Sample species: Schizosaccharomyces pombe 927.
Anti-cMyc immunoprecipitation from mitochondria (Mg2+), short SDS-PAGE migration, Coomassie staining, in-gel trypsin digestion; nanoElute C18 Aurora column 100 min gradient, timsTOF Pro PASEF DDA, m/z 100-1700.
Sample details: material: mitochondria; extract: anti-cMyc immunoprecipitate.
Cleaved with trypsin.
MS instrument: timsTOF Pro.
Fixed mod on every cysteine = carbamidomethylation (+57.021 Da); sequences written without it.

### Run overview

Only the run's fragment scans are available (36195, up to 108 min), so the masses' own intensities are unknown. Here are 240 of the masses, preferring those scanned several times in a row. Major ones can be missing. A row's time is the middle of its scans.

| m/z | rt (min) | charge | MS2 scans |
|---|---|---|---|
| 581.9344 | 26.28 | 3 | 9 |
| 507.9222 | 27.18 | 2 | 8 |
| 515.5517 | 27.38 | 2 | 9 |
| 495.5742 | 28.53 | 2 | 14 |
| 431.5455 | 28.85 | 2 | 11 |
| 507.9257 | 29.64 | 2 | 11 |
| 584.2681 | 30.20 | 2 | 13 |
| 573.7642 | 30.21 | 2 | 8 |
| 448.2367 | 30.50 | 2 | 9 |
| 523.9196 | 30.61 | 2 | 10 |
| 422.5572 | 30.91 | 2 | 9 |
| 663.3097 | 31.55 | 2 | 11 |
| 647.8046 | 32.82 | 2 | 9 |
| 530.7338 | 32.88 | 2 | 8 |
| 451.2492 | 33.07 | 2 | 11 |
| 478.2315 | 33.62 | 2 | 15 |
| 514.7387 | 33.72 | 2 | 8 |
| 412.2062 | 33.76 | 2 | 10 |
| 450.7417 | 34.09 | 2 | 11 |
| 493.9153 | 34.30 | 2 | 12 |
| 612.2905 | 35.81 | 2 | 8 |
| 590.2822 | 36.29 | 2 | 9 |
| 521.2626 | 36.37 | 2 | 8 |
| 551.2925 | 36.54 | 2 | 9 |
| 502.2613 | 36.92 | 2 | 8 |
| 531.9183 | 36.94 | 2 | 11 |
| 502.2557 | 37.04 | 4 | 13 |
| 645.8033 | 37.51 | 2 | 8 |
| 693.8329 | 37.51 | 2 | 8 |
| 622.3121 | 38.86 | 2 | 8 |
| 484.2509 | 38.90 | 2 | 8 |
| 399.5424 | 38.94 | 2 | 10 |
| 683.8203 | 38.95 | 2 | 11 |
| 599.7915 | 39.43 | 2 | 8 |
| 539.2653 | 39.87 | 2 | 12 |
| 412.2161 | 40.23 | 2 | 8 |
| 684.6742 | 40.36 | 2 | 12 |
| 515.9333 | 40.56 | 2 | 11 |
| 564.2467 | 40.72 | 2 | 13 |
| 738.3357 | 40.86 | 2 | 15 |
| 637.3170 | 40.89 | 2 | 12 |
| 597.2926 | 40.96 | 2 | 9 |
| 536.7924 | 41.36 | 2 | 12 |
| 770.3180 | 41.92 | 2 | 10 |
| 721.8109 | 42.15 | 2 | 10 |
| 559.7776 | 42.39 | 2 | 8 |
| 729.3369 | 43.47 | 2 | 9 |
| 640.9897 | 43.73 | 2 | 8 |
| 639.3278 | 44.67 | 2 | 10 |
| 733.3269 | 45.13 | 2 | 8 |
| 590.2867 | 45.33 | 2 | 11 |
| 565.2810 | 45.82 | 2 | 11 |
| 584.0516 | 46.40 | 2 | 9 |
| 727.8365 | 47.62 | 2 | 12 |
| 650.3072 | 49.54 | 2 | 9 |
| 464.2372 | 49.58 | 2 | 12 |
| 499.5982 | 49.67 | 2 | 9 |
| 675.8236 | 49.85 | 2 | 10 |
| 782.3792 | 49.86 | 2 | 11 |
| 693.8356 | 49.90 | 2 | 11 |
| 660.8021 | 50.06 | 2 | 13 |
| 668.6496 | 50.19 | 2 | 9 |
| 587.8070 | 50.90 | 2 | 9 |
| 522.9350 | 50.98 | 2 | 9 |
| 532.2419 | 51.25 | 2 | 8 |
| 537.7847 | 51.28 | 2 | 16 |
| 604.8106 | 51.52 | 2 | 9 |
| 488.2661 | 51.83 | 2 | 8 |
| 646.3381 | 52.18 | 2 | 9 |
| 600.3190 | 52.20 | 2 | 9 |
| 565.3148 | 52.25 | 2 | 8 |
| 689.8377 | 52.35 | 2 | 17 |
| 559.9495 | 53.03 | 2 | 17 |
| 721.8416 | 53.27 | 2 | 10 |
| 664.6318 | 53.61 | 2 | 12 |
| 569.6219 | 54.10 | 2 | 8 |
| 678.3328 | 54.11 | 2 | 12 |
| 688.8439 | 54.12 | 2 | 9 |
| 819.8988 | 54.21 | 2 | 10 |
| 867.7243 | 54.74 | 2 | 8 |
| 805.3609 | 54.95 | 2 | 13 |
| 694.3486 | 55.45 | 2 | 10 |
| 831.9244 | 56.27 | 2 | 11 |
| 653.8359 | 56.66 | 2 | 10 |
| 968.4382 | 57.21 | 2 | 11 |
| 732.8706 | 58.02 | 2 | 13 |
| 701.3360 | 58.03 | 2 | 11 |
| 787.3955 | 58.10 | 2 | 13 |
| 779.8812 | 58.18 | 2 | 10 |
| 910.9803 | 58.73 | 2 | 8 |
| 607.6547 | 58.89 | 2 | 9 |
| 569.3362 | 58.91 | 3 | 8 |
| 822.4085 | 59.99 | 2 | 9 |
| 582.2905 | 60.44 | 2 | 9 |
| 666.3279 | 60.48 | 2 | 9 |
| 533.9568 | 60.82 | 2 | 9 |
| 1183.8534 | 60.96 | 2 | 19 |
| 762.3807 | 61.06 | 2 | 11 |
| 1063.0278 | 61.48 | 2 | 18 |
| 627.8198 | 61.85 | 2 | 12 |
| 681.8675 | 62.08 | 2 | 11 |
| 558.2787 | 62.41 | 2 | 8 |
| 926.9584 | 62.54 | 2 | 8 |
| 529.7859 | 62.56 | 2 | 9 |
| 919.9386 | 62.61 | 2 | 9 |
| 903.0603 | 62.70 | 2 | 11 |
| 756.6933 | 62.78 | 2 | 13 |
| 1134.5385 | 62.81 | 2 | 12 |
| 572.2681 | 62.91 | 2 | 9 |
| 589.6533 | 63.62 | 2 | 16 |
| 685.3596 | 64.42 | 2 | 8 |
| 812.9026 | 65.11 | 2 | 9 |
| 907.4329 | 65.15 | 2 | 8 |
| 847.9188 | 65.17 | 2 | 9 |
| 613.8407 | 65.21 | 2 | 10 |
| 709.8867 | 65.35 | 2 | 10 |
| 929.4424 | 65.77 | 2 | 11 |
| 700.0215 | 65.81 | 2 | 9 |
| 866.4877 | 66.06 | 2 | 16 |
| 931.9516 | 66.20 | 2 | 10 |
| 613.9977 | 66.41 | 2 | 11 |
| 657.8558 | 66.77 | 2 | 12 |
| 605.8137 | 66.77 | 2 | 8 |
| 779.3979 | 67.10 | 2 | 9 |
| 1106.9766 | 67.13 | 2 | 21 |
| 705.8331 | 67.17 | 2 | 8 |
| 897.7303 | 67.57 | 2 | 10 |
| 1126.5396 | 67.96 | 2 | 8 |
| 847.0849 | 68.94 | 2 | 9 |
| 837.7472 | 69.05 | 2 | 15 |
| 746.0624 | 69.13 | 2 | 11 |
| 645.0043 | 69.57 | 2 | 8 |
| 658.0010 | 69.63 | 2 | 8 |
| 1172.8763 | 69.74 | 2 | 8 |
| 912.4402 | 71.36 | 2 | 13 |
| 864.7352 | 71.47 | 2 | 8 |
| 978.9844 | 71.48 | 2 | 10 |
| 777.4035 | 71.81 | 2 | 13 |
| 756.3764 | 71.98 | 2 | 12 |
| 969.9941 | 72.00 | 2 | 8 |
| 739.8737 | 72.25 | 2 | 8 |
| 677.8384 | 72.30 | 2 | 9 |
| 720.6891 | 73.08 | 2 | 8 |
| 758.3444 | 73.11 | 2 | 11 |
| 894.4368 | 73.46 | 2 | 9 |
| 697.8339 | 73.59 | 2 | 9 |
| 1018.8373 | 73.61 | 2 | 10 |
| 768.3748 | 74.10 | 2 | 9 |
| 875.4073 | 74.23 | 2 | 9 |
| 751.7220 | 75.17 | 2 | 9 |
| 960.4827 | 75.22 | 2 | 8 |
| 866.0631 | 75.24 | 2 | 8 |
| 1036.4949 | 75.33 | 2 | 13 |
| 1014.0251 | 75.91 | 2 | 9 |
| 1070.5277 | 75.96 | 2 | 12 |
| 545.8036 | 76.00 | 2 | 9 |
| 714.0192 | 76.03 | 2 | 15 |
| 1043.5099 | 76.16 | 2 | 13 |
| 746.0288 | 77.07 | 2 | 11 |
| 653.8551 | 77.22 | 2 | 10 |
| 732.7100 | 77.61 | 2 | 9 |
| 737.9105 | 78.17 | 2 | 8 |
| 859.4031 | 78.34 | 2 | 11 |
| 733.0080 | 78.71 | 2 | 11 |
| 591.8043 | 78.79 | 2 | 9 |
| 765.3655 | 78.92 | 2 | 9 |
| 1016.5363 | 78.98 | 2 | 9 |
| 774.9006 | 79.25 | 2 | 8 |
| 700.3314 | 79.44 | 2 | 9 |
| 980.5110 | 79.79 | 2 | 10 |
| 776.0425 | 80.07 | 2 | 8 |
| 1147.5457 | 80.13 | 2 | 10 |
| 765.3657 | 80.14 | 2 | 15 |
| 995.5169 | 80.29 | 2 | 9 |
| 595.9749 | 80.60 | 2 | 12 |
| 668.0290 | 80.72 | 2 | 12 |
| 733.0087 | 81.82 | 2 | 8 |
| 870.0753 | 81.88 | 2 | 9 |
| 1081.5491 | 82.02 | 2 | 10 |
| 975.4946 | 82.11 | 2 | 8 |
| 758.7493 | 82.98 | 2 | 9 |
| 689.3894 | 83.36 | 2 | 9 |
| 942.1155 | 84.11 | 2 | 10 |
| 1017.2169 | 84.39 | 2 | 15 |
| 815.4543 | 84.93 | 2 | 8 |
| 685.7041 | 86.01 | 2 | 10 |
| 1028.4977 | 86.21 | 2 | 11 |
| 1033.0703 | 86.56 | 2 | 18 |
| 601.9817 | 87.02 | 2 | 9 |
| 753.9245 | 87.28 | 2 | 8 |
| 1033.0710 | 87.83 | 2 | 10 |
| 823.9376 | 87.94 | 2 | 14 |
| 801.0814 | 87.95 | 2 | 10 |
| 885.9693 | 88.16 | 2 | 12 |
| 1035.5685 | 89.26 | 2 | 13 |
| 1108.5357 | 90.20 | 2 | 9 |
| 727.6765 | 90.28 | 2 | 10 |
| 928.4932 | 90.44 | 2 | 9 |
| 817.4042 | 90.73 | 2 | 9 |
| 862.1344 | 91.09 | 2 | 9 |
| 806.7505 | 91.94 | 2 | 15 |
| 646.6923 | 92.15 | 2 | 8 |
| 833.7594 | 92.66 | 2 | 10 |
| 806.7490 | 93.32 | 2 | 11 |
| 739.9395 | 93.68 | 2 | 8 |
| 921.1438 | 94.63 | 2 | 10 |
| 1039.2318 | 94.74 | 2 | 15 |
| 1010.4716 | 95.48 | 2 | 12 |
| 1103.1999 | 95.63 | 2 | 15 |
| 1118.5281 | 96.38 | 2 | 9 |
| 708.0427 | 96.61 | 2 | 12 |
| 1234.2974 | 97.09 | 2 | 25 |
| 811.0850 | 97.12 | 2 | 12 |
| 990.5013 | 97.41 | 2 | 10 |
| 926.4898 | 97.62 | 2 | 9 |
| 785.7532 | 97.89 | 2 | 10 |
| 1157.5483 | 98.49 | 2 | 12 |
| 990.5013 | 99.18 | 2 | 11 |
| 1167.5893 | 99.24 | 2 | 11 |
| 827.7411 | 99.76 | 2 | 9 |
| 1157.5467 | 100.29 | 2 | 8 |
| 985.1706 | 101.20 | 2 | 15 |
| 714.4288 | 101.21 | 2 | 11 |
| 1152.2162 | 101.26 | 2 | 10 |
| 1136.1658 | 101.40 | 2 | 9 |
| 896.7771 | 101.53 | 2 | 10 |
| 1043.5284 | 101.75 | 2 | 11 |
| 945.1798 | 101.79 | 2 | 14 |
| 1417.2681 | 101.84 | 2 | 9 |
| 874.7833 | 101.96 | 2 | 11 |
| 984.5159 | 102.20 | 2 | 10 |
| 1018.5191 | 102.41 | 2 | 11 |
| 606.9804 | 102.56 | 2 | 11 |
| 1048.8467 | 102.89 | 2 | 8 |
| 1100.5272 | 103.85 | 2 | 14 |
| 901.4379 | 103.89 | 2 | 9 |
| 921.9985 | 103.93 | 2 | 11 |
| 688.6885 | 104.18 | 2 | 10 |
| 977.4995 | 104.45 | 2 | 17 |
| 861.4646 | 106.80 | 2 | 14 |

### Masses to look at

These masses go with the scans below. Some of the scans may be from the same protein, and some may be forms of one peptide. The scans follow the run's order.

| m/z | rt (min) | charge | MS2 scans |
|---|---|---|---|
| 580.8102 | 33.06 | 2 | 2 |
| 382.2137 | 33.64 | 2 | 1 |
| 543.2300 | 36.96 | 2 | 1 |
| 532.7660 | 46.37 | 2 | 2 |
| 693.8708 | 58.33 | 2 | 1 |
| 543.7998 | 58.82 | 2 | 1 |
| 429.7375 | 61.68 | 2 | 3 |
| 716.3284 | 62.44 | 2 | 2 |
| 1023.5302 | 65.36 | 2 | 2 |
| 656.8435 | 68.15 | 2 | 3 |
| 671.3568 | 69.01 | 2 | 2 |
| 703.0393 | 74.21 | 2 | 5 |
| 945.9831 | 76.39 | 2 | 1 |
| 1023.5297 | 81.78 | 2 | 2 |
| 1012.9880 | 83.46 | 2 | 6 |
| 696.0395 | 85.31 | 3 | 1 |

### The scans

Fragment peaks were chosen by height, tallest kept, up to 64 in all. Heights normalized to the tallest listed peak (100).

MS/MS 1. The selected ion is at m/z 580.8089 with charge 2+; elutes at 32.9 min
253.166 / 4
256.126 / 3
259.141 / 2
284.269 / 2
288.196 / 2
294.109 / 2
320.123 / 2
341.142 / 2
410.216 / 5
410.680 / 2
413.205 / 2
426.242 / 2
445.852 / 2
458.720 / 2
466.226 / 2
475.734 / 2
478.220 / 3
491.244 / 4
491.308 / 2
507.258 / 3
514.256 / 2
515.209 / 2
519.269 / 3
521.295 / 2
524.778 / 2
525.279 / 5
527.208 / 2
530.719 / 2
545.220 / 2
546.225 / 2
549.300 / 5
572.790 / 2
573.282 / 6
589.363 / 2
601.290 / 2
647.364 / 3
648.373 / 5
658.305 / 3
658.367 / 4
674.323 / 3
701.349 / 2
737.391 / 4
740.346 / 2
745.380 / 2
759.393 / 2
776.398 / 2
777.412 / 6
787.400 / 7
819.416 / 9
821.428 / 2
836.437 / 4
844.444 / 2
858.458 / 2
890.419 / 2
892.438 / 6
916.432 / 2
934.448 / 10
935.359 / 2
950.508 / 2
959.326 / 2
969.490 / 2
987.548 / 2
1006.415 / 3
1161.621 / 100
Fragment matches:
519.269 y5
647.364 y6 +K
819.416 y8 +GD
410.216 y8²⁺
934.448 y9 +D
514.256 b5
745.380 y7-NH3
916.432 y9-H2O
458.720 y9-H2O²⁺
Leading candidate: LLDGDKEVGSK
Confidence in the match: 0.90
Source protein: Uncharacterized protein PYUK71.03c (SPAPYUK71.03c, Q9UT00)

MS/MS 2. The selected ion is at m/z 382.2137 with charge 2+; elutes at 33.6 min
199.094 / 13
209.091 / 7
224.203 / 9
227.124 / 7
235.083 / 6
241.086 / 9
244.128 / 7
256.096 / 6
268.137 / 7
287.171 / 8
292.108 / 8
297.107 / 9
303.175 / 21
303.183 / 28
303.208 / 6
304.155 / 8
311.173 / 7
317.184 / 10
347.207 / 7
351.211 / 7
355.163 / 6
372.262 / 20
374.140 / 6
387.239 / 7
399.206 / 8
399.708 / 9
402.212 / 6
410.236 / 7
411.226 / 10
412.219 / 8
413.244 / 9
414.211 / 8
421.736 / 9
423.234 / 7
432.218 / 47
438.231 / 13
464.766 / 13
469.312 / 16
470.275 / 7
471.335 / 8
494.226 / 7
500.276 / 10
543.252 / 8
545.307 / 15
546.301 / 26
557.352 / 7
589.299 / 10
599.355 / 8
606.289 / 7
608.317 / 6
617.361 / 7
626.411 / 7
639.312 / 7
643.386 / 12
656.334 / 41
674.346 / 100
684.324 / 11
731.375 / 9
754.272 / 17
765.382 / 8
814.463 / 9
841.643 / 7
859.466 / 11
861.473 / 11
Fragment matches: nothing assigned
Leading candidate: no confident match

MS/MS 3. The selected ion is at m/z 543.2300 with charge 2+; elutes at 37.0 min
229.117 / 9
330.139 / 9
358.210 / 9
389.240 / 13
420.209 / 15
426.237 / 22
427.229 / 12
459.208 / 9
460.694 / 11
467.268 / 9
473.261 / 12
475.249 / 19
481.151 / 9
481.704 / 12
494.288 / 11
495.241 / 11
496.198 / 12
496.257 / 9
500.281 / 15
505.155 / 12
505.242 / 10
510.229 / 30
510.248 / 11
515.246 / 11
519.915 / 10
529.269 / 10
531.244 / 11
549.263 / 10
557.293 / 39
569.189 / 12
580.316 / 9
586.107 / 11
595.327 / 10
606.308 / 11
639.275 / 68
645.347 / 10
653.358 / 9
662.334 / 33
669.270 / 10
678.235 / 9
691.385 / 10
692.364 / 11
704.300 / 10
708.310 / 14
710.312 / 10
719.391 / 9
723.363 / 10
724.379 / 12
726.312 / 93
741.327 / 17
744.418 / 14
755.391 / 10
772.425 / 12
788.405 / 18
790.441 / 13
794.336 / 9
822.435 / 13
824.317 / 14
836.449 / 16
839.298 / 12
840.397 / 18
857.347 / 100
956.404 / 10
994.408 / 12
Fragment matches:
510.229 y4
639.275 y5 +E
726.312 y6 +S
857.347 y7 +M
956.404 y8 +V
229.117 b2 +EV
330.139 y3-NH3
Leading candidate: EVMSEYGDR
Confidence in the match: 0.99
Source protein: Mitochondrial metalloendopeptidase OMA1 (oma1, Q9P7G4)

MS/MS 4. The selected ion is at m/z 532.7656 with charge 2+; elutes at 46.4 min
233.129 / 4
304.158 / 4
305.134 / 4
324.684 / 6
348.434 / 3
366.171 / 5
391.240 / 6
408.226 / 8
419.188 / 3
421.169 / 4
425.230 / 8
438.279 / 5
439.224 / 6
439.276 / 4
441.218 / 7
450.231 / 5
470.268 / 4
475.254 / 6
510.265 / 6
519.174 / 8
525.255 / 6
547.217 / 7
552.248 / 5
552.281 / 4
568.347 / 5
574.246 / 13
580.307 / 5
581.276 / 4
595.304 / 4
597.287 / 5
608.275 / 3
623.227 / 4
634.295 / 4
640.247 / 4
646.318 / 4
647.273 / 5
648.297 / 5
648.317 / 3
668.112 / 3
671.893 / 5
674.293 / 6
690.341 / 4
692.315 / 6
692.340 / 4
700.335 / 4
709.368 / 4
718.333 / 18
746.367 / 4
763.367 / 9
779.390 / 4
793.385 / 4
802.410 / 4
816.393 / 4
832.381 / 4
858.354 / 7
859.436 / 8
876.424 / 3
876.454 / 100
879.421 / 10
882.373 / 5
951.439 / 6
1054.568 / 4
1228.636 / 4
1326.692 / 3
Fragment matches: nothing assigned
Leading candidate: no confident match

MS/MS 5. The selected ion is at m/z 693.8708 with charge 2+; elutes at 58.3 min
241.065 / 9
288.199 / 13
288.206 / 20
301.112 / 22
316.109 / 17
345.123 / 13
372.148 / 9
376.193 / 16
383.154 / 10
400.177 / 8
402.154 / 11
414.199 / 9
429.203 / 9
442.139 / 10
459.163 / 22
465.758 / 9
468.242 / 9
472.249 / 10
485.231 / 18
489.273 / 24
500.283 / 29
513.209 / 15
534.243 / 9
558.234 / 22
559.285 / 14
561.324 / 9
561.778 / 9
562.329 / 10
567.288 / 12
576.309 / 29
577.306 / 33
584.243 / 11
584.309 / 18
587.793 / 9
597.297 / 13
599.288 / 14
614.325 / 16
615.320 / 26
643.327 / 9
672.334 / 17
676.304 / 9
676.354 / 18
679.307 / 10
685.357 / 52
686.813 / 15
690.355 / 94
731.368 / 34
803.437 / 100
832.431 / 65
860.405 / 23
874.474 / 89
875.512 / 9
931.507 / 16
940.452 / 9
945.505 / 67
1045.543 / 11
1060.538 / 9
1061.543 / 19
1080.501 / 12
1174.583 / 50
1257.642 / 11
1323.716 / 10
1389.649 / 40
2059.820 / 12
Fragment matches:
376.193 y3 +SNR
489.273 y4 +L
576.309 y5 +S
690.355 y6 +N
803.437 y7 +L
874.474 y8 +A
945.505 y9 +A
1060.538 y10 +D
1174.583 y11 +N
587.793 y11²⁺
584.309 b6
472.249 y4-NH3
559.285 y5-NH3
672.334 y6-H2O
685.357 precursor-NH3²⁺
301.112 NDA internal
Leading candidate: LVNDAALNSLSNR
Confidence in the match: 0.99
Source protein: Phospholipid-transporting ATPase dnf1 (dnf1, Q9UT43)

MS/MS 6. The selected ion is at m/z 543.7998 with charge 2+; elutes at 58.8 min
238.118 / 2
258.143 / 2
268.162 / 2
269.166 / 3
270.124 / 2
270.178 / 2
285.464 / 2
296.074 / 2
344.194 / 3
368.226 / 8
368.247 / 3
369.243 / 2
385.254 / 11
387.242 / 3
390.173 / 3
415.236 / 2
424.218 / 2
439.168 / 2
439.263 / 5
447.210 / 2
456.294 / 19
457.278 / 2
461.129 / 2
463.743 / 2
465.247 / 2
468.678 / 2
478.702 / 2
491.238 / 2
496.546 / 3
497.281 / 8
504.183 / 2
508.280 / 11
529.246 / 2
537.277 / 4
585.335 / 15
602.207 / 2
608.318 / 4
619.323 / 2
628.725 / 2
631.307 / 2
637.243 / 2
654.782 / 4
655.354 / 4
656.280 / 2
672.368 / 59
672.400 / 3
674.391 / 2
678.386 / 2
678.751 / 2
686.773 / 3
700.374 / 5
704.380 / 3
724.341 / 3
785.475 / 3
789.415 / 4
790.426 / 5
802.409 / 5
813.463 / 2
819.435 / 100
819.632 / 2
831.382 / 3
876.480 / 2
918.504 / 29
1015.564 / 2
Fragment matches:
385.254 y3 +PIR
456.294 y4 +A
585.335 y5 +E
672.368 y6 +S
819.435 y7 +F
918.504 y8 +V
1015.564 y9 +P
508.280 y9²⁺
268.162 b3 +APV
415.236 b4 +F
631.307 b6 +SE
368.226 y3-NH3
439.263 y4-NH3
655.354 y6-NH3
802.409 y7-NH3
344.194 PVF internal
Leading candidate: APVFSEAPIR
Confidence in the match: 0.99
Source protein: Uncharacterized WD repeat-containing protein C3H5.08c (SPAC3H5.08c, Q6LA54)

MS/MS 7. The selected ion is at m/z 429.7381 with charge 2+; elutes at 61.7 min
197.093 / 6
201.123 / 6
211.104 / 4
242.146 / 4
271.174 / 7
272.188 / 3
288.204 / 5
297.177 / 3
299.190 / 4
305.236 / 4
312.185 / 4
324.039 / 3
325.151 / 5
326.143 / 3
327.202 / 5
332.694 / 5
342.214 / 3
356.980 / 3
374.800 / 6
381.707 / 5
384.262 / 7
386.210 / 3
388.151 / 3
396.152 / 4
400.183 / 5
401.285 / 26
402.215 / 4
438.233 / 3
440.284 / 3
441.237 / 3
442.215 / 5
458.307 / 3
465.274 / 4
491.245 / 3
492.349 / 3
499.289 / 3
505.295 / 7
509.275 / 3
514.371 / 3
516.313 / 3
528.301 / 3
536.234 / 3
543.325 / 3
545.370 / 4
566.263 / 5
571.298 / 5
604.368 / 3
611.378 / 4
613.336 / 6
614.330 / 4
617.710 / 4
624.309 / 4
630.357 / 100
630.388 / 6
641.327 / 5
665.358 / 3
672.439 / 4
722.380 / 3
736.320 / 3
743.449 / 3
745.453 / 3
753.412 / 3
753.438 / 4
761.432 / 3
Fragment matches:
288.204 y2 +IR
401.285 y3 +L
516.313 y4 +D
630.357 y5 +N
743.449 y6 +I
271.174 y2-NH3
384.262 y3-NH3
499.289 y4-NH3
613.336 y5-NH3
211.104 b2-H2O
325.151 b3-H2O
201.123 a2
Leading candidate: DINDLIR
Confidence in the match: 0.99
Source protein: Phospholipid-transporting ATPase dnf1 (dnf1, Q9UT43)

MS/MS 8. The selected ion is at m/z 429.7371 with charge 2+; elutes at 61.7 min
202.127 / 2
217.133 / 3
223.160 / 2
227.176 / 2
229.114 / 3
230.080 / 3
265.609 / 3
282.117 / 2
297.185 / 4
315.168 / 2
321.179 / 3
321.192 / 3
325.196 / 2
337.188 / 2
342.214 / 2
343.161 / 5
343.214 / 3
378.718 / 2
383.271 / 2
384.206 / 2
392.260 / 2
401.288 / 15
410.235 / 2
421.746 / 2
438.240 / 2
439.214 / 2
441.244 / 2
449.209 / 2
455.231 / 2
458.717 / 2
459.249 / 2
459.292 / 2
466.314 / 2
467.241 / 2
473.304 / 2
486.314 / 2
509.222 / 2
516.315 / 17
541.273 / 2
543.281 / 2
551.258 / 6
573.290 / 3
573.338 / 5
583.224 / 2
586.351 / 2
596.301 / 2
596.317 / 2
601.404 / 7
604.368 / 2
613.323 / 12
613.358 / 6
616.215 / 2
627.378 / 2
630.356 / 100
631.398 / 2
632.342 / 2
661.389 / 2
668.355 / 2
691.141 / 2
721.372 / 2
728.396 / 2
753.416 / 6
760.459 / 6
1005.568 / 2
Fragment matches:
401.288 y3 +LIR
516.315 y4 +D
630.356 y5 +N
229.114 b2 +DI
343.161 b3 +N
613.323 y5-NH3
315.168 a3
227.176 LI internal
Leading candidate: DINDLIR
Confidence in the match: 0.45
Other contenders: anything else (prob. 0.55)
Source protein: Phospholipid-transporting ATPase dnf1 (dnf1, Q9UT43), if the peptide is right

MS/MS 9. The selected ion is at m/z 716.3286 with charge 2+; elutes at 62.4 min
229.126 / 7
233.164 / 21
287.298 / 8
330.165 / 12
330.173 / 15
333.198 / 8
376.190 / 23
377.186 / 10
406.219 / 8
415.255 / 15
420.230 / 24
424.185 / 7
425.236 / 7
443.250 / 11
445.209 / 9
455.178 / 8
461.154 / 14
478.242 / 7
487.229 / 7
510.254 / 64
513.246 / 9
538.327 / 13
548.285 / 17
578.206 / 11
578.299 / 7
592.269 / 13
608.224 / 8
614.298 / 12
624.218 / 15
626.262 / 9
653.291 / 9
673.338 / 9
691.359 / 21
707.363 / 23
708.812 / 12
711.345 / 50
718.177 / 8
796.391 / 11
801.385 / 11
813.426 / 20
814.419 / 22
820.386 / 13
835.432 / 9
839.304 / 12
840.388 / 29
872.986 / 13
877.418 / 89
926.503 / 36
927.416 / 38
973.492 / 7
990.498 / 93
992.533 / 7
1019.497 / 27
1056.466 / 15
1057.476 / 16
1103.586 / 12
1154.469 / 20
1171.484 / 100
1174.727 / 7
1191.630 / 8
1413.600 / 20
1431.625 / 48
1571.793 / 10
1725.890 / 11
Fragment matches:
333.198 y2 +WK
420.230 y3 +S
548.285 y4 +Q
711.345 y5 +Y
840.388 y6 +E
927.416 y7 +S
1056.466 y8 +E
1171.484 y9 +D
376.190 b3 +FID
592.269 b5 +ES
1154.469 y9-NH3
233.164 a2
461.154 DESE internal
1057.476 y8 M+1
Leading candidate: FIDESEYQSWK
Confidence in the match: 0.99
Source protein: Phospholipid-transporting ATPase dnf1 (dnf1, Q9UT43)
Further peaks fit a co-eluting peptide: LESILGEQM[Oxidation]LQR [z=2] - b3 330.165, b4 443.250, y5 691.359, y7 877.418, y9 1103.586

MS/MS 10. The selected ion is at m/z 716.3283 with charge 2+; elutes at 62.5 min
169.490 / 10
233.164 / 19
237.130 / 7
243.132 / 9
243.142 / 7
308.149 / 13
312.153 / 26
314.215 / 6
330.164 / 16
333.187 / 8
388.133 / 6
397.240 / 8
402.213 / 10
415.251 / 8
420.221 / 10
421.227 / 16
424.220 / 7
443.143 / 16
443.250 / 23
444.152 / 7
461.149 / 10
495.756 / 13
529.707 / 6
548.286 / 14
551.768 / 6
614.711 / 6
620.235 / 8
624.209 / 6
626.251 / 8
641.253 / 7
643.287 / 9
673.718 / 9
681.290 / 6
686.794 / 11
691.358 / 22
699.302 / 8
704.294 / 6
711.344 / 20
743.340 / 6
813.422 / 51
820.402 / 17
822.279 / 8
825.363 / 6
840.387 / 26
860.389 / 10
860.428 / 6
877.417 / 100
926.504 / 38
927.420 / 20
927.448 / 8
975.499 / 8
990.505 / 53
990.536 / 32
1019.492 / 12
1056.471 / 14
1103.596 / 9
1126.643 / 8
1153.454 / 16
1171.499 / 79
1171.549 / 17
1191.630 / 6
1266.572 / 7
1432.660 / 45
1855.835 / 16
Same precursor as scan 9 and at about the same time. Shared peaks include that scan's y3, y4, y5, y6, y7, y8 and y9.
Fragment matches:
333.187 y2 +WK
420.221 y3 +S
548.286 y4 +Q
711.344 y5 +Y
840.387 y6 +E
927.420 y7 +S
1056.471 y8 +E
1171.499 y9 +D
402.213 y3-H2O
1266.572 y10-H2O
233.164 a2
461.149 DESE internal
Leading candidate: FIDESEYQSWK
Confidence in the match: 0.99
Source protein: Phospholipid-transporting ATPase dnf1 (dnf1, Q9UT43)
Further peaks fit a co-eluting peptide: LESILGEQM[Oxidation]LQR [z=2] - b2 243.132, b3 330.164, b4 443.250, y5 691.358, y6 820.402, y7 877.417, y8 990.505

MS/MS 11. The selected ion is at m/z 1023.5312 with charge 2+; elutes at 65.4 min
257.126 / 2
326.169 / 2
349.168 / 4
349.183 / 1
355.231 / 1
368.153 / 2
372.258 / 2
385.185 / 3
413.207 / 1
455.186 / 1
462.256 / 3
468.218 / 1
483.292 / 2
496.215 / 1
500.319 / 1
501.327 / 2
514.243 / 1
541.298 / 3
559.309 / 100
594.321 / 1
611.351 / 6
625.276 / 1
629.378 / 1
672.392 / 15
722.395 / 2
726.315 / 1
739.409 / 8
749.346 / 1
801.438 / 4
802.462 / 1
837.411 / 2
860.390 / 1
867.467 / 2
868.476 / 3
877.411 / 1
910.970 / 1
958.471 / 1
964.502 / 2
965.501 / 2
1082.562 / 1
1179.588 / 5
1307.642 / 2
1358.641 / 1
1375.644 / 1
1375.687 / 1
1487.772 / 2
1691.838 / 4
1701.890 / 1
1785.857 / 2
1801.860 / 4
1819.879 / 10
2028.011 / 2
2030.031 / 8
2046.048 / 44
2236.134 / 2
Fragment matches:
349.168 y3 +DSK
462.256 y4 +L
559.309 y5 +P
672.392 y6 +I
801.438 y7 +E
964.502 y8 +Y
1179.588 y10 +TN
1307.642 y11 +Q
1691.838 y14 +QQQ
1819.879 y15 +Q
355.231 b3 +LLQ
483.292 b4 +Q
611.351 b5 +Q
739.409 b6 +Q
867.467 b7 +Q
1082.562 b9 +TN
541.298 y5-H2O
837.411 y14-H2O²⁺
1801.860 y15-H2O
958.471 y16-NH3²⁺
594.321 b5-NH3
2046.048 precursor
257.126 QQ internal
326.169 PLD internal
385.185 QQQ internal
965.501 y8 M+1
Leading candidate: LLQQQQQTNYEIPLDSK
Confidence in the match: 0.99
Source protein: Uncharacterized protein PYUK71.03c (SPAPYUK71.03c, Q9UT00)

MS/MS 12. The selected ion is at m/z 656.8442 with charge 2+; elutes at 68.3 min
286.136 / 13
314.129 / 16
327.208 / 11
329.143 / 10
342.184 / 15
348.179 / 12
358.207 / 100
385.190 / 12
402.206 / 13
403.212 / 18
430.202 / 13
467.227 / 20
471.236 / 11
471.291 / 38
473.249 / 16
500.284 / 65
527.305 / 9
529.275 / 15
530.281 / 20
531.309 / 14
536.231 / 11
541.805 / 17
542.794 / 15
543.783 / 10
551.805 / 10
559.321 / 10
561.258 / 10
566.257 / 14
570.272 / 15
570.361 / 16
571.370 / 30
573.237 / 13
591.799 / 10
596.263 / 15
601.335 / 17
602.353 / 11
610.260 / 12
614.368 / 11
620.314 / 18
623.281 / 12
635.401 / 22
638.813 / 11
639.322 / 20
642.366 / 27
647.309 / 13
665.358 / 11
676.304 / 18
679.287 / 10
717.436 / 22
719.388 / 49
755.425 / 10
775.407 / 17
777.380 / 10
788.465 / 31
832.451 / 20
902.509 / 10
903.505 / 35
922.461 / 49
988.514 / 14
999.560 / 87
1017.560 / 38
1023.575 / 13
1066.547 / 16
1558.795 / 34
Fragment matches:
358.207 y4
471.291 y5 +L
570.361 y6 +V
717.436 y7 +F
788.465 y8 +A
902.509 y9 +N
999.560 y10 +P
500.284 y10²⁺
314.129 b3 +DPT
596.263 b6 +PNA
541.805 y11-H2O²⁺
286.136 a3
529.275 PNAFV internal
Leading candidate: DPTPNAFVLPGGK
Confidence in the match: 0.99
Source protein: Mitochondrial metalloendopeptidase OMA1 (oma1, Q9P7G4)

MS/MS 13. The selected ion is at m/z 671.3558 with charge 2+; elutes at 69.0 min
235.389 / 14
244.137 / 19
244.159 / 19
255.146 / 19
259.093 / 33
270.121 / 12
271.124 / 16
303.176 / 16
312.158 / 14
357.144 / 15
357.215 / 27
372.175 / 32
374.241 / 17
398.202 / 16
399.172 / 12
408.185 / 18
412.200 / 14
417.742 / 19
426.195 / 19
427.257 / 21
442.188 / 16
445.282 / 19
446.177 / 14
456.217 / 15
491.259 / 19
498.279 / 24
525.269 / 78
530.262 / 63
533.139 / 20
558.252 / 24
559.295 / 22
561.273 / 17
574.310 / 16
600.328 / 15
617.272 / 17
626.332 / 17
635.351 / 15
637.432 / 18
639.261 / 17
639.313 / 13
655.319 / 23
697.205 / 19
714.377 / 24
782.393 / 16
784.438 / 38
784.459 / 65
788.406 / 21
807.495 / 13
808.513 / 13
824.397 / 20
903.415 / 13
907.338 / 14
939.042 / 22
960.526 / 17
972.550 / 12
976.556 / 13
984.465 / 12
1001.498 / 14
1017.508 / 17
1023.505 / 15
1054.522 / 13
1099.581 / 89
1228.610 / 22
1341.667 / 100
Fragment matches:
374.241 y3 +QVK
445.282 y4 +A
574.310 y5 +E
784.459 y7 +LP
1099.581 y9 +EW
1228.610 y10 +E
372.175 b3 +IEE
558.252 b4 +W
357.215 y3-NH3
530.262 a4
426.195 PEAQ internal
525.269 PEAQV internal
Leading candidate: IEEWLPEAQVK
Confidence in the match: 0.99
Source protein: Mitochondrial metalloendopeptidase OMA1 (oma1, Q9P7G4)

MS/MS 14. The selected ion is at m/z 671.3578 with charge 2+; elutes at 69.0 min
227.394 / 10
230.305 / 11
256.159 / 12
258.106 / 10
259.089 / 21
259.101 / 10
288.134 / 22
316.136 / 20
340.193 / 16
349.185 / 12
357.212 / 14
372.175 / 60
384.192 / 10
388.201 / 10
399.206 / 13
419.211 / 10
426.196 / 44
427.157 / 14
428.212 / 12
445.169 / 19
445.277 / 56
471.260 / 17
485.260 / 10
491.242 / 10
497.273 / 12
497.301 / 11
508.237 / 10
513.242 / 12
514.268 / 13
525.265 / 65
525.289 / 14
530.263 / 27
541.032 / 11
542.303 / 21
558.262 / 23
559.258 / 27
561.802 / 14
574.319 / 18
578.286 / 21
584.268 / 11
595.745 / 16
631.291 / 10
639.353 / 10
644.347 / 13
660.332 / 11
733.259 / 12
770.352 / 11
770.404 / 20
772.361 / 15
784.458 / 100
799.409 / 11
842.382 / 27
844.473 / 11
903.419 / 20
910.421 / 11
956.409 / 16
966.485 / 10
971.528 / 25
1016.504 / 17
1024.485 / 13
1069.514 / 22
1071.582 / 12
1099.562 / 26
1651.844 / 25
The same precursor as scan 13 and at about the same time. Shared peaks include scan 13's b3, b4, y4, y5, y7 and y9.
Fragment matches:
445.277 y4
574.319 y5 +E
784.458 y7 +LP
1099.562 y9 +EW
372.175 b3 +IEE
558.262 b4 +W
357.212 y3-NH3
530.263 a4
426.196 PEAQ internal
428.212 EAQV internal
445.169 EEW internal
525.265 PEAQV internal
Leading candidate: IEEWLPEAQVK
Confidence in the match: 0.98
Source protein: Mitochondrial metalloendopeptidase OMA1 (oma1, Q9P7G4)

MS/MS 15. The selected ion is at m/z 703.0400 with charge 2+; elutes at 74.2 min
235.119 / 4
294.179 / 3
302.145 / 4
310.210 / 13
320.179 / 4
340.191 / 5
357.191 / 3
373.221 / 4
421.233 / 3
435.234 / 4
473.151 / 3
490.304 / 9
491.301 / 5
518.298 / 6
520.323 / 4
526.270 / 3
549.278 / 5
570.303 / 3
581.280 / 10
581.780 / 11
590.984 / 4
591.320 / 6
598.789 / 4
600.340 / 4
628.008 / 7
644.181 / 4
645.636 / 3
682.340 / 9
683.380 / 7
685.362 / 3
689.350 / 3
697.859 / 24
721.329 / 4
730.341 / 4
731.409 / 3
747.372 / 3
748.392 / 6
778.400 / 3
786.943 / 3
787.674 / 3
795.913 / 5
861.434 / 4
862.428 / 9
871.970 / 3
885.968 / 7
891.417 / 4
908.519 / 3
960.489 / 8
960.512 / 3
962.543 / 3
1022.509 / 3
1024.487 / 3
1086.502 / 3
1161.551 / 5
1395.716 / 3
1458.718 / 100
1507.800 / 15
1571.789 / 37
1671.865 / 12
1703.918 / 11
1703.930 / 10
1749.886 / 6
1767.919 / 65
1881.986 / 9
Fragment matches: nothing assigned
Leading candidate: unknown

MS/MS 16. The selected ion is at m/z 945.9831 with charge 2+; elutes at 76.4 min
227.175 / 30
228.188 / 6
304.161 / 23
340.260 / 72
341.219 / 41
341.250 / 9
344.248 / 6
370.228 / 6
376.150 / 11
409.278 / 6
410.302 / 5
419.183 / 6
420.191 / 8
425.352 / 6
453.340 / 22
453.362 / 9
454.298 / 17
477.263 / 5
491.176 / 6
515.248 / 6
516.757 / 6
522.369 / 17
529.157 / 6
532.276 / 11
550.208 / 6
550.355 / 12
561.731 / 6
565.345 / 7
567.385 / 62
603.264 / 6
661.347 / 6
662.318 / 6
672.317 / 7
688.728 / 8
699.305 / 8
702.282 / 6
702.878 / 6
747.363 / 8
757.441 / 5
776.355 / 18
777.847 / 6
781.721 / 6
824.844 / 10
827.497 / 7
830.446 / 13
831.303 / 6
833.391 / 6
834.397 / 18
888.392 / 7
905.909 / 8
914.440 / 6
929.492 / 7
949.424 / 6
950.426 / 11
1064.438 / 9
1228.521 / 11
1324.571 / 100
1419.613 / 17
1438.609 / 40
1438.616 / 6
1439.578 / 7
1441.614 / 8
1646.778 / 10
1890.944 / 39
Fragment matches:
304.161 y2 +ER
419.183 y3 +D
532.276 y4 +I
747.363 y6 +SQ
834.397 y7 +S
949.424 y8 +D
1064.438 y9 +D
1324.571 y11 +PY
1438.609 y12 +N
776.355 y13²⁺ +I
227.175 b2 +II
340.260 b3 +I
453.340 b4 +I
567.385 b5 +N
827.497 b7 +PY
515.248 y4-NH3
1646.778 y14-H2O
550.355 b5-NH3
425.352 a4
1890.944 precursor
341.219 IIN internal
376.150 PYD internal
491.176 PYDD internal
Leading candidate: IIIINPYDDSSQIDER
Confidence in the match: 0.99
Source protein: Phospholipid-transporting ATPase dnf1 (dnf1, Q9UT43)

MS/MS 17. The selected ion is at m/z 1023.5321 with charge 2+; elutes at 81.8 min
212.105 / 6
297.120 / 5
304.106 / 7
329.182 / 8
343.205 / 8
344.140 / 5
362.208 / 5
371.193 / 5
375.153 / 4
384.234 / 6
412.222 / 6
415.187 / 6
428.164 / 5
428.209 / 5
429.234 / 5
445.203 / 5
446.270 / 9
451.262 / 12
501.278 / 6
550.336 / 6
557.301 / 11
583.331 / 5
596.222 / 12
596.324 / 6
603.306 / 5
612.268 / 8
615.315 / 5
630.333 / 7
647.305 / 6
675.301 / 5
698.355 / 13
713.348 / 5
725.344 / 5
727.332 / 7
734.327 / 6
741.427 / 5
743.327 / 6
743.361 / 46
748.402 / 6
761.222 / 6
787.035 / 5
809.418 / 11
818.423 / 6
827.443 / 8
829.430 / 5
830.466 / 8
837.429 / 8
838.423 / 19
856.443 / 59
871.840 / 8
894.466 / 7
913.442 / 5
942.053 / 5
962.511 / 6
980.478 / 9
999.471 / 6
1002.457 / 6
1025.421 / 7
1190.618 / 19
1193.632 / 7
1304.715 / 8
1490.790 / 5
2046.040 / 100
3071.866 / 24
Fragment matches:
451.262 y3 +LYR
550.336 y4 +V
980.478 y8
1190.618 y10 +PL
809.418 y14²⁺
429.234 b4
557.301 b5 +Q
743.361 b7 +GE
856.443 b8 +I
725.344 b7-H2O
838.423 b8-H2O
329.182 SIQ internal
412.222 PLSN internal
Leading candidate: LDSIQGEIPLSNNDVLYR
Confidence in the match: 0.90
Source protein: Phospholipid-transporting ATPase dnf1 (dnf1, Q9UT43)

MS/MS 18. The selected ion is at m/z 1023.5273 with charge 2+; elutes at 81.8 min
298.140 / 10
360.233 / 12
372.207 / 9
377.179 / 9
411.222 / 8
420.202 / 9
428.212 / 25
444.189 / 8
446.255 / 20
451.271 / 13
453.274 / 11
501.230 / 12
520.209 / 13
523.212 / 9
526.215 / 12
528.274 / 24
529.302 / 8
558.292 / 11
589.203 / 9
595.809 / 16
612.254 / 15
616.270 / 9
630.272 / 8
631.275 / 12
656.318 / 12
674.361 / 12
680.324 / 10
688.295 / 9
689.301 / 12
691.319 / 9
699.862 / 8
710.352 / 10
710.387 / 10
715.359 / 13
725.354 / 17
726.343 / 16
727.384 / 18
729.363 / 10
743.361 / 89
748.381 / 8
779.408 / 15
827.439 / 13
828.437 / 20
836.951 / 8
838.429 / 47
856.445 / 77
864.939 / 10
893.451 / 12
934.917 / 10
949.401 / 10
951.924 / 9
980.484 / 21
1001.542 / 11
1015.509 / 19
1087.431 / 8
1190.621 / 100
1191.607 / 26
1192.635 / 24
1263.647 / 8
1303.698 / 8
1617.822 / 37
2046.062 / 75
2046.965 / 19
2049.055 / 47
Same precursor as scan 17 and at about the same time. Shared peaks include that scan's b7, b8, y3, y8 and y10.
Fragment matches:
451.271 y3 +LYR
779.408 y6 +NDV
893.451 y7 +N
980.484 y8 +S
1190.621 y10 +PL
595.809 y10²⁺
1303.698 y11 +I
1617.822 y14 +QGE
743.361 b7
856.445 b8 +I
298.140 b3-H2O
411.222 b4-H2O
725.354 b7-H2O
838.429 b8-H2O
2046.062 precursor
428.212 IQGE internal
453.274 EIPL internal
Leading candidate: LDSIQGEIPLSNNDVLYR
Confidence in the match: 0.90
Source protein: Phospholipid-transporting ATPase dnf1 (dnf1, Q9UT43)

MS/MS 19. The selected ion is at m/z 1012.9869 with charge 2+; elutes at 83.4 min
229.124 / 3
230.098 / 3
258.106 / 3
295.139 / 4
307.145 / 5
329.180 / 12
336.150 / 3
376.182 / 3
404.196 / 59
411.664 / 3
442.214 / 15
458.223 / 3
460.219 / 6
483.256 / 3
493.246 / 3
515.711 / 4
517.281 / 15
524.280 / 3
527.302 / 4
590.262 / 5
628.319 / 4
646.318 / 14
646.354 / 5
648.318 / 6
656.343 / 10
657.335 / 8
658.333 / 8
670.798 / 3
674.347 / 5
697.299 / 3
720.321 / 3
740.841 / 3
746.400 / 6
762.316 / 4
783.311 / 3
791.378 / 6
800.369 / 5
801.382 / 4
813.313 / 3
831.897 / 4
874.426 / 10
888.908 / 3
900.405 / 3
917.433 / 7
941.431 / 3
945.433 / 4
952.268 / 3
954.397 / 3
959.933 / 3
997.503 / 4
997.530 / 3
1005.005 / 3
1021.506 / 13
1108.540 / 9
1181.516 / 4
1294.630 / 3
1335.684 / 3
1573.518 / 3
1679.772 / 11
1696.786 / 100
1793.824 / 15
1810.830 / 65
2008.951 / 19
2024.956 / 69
Fragment matches:
307.145 y2 +CK
404.196 y3 +P
517.281 y4 +L
646.318 y5 +E
874.426 y7 +EV
1021.506 y8 +F
1108.540 y9 +S
800.369 y13²⁺
1696.786 y14 +P
1810.830 y15 +N
329.180 b3 +TLN
674.347 b6 +PTF
917.433 b8 +NE
628.319 y5-H2O
740.841 y12-H2O²⁺
791.378 y13-H2O²⁺
1679.772 y14-NH3
1793.824 y15-NH3
656.343 b6-H2O
657.335 b6-NH3
900.405 b8-NH3
646.354 a6
2024.956 precursor
460.219 NPTF internal
Leading candidate: TLNPTFNESFEVELPCK
Confidence in the match: 0.99
Source protein: Uncharacterized protein PYUK71.03c (SPAPYUK71.03c, Q9UT00)

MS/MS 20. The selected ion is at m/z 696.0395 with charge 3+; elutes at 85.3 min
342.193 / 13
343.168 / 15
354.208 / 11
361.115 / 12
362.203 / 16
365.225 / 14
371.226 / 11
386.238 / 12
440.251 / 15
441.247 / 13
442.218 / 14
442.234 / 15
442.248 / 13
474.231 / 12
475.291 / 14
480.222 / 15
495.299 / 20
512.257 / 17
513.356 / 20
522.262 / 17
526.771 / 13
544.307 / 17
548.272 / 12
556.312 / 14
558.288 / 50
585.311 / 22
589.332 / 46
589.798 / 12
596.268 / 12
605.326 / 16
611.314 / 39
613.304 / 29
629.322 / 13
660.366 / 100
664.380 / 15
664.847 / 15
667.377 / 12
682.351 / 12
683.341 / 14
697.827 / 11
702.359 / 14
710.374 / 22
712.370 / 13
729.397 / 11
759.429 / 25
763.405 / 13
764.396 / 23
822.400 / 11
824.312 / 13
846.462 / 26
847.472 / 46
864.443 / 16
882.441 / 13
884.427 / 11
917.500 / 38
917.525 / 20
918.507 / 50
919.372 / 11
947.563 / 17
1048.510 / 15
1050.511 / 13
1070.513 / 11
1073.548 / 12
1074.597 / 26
Fragment matches:
362.203 y3 +TNK
475.291 y4 +L
589.332 y5 +N
660.366 y6 +A
759.429 y7 +V
846.462 y8 +S
917.500 y9 +A
729.397 y15²⁺
629.322 b7
440.251 b5-H2O
611.314 b7-H2O
710.374 b8-H2O
Leading candidate: GISTVGNVAVDGVASVANLTNK
Confidence in the match: 0.90
Source protein: Uncharacterized protein PYUK71.03c (SPAPYUK71.03c, Q9UT00)

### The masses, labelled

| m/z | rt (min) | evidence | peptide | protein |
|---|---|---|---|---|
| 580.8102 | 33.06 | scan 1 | LLDGDKEVGSK | SPAPYUK71.03c |
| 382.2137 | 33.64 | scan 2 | unknown | - |
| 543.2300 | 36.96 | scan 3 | EVMSEYGDR | oma1 |
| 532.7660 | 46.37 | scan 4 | unknown | - |
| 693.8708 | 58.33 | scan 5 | LVNDAALNSLSNR | dnf1 |
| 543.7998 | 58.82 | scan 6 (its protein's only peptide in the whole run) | APVFSEAPIR | SPAC3H5.08c (rests on one peptide) |
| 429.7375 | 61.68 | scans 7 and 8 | DINDLIR | dnf1 |
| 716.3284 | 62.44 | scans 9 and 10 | FIDESEYQSWK | dnf1 |
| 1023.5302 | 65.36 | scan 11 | LLQQQQQTNYEIPLDSK | SPAPYUK71.03c |
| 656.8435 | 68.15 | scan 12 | DPTPNAFVLPGGK | oma1 |
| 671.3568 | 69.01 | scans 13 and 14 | IEEWLPEAQVK | oma1 |
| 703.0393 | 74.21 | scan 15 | unknown | - |
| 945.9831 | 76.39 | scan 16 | IIIINPYDDSSQIDER | dnf1 |
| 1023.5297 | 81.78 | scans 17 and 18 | LDSIQGEIPLSNNDVLYR | dnf1 |
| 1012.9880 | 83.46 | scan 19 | TLNPTFNESFEVELPCK | SPAPYUK71.03c |
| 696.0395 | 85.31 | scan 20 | GISTVGNVAVDGVASVANLTNK | SPAPYUK71.03c |

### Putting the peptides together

- Scans 1, 11, 19 and 20: 4 peptides of Uncharacterized protein PYUK71.03c (SPAPYUK71.03c, Q9UT00). These scans cover residues 978-988, 1080-1096, 1126-1142 and 1186-1207 of its 1225 residues.
- Scans 3, 12, 13 and 14: 3 peptides of Mitochondrial metalloendopeptidase OMA1 (oma1, Q9P7G4). These scans cover residues 115-123, 160-172 and 305-315 of its 337 residues.
- Scans 5, 7, 9, 10, 16, 17 and 18: 5 peptides of Phospholipid-transporting ATPase dnf1 (dnf1, Q9UT43). These scans cover residues 211-226, 484-490, 513-530 and 1030-1053 of its 1562 residues. Scan 8 may belong here too.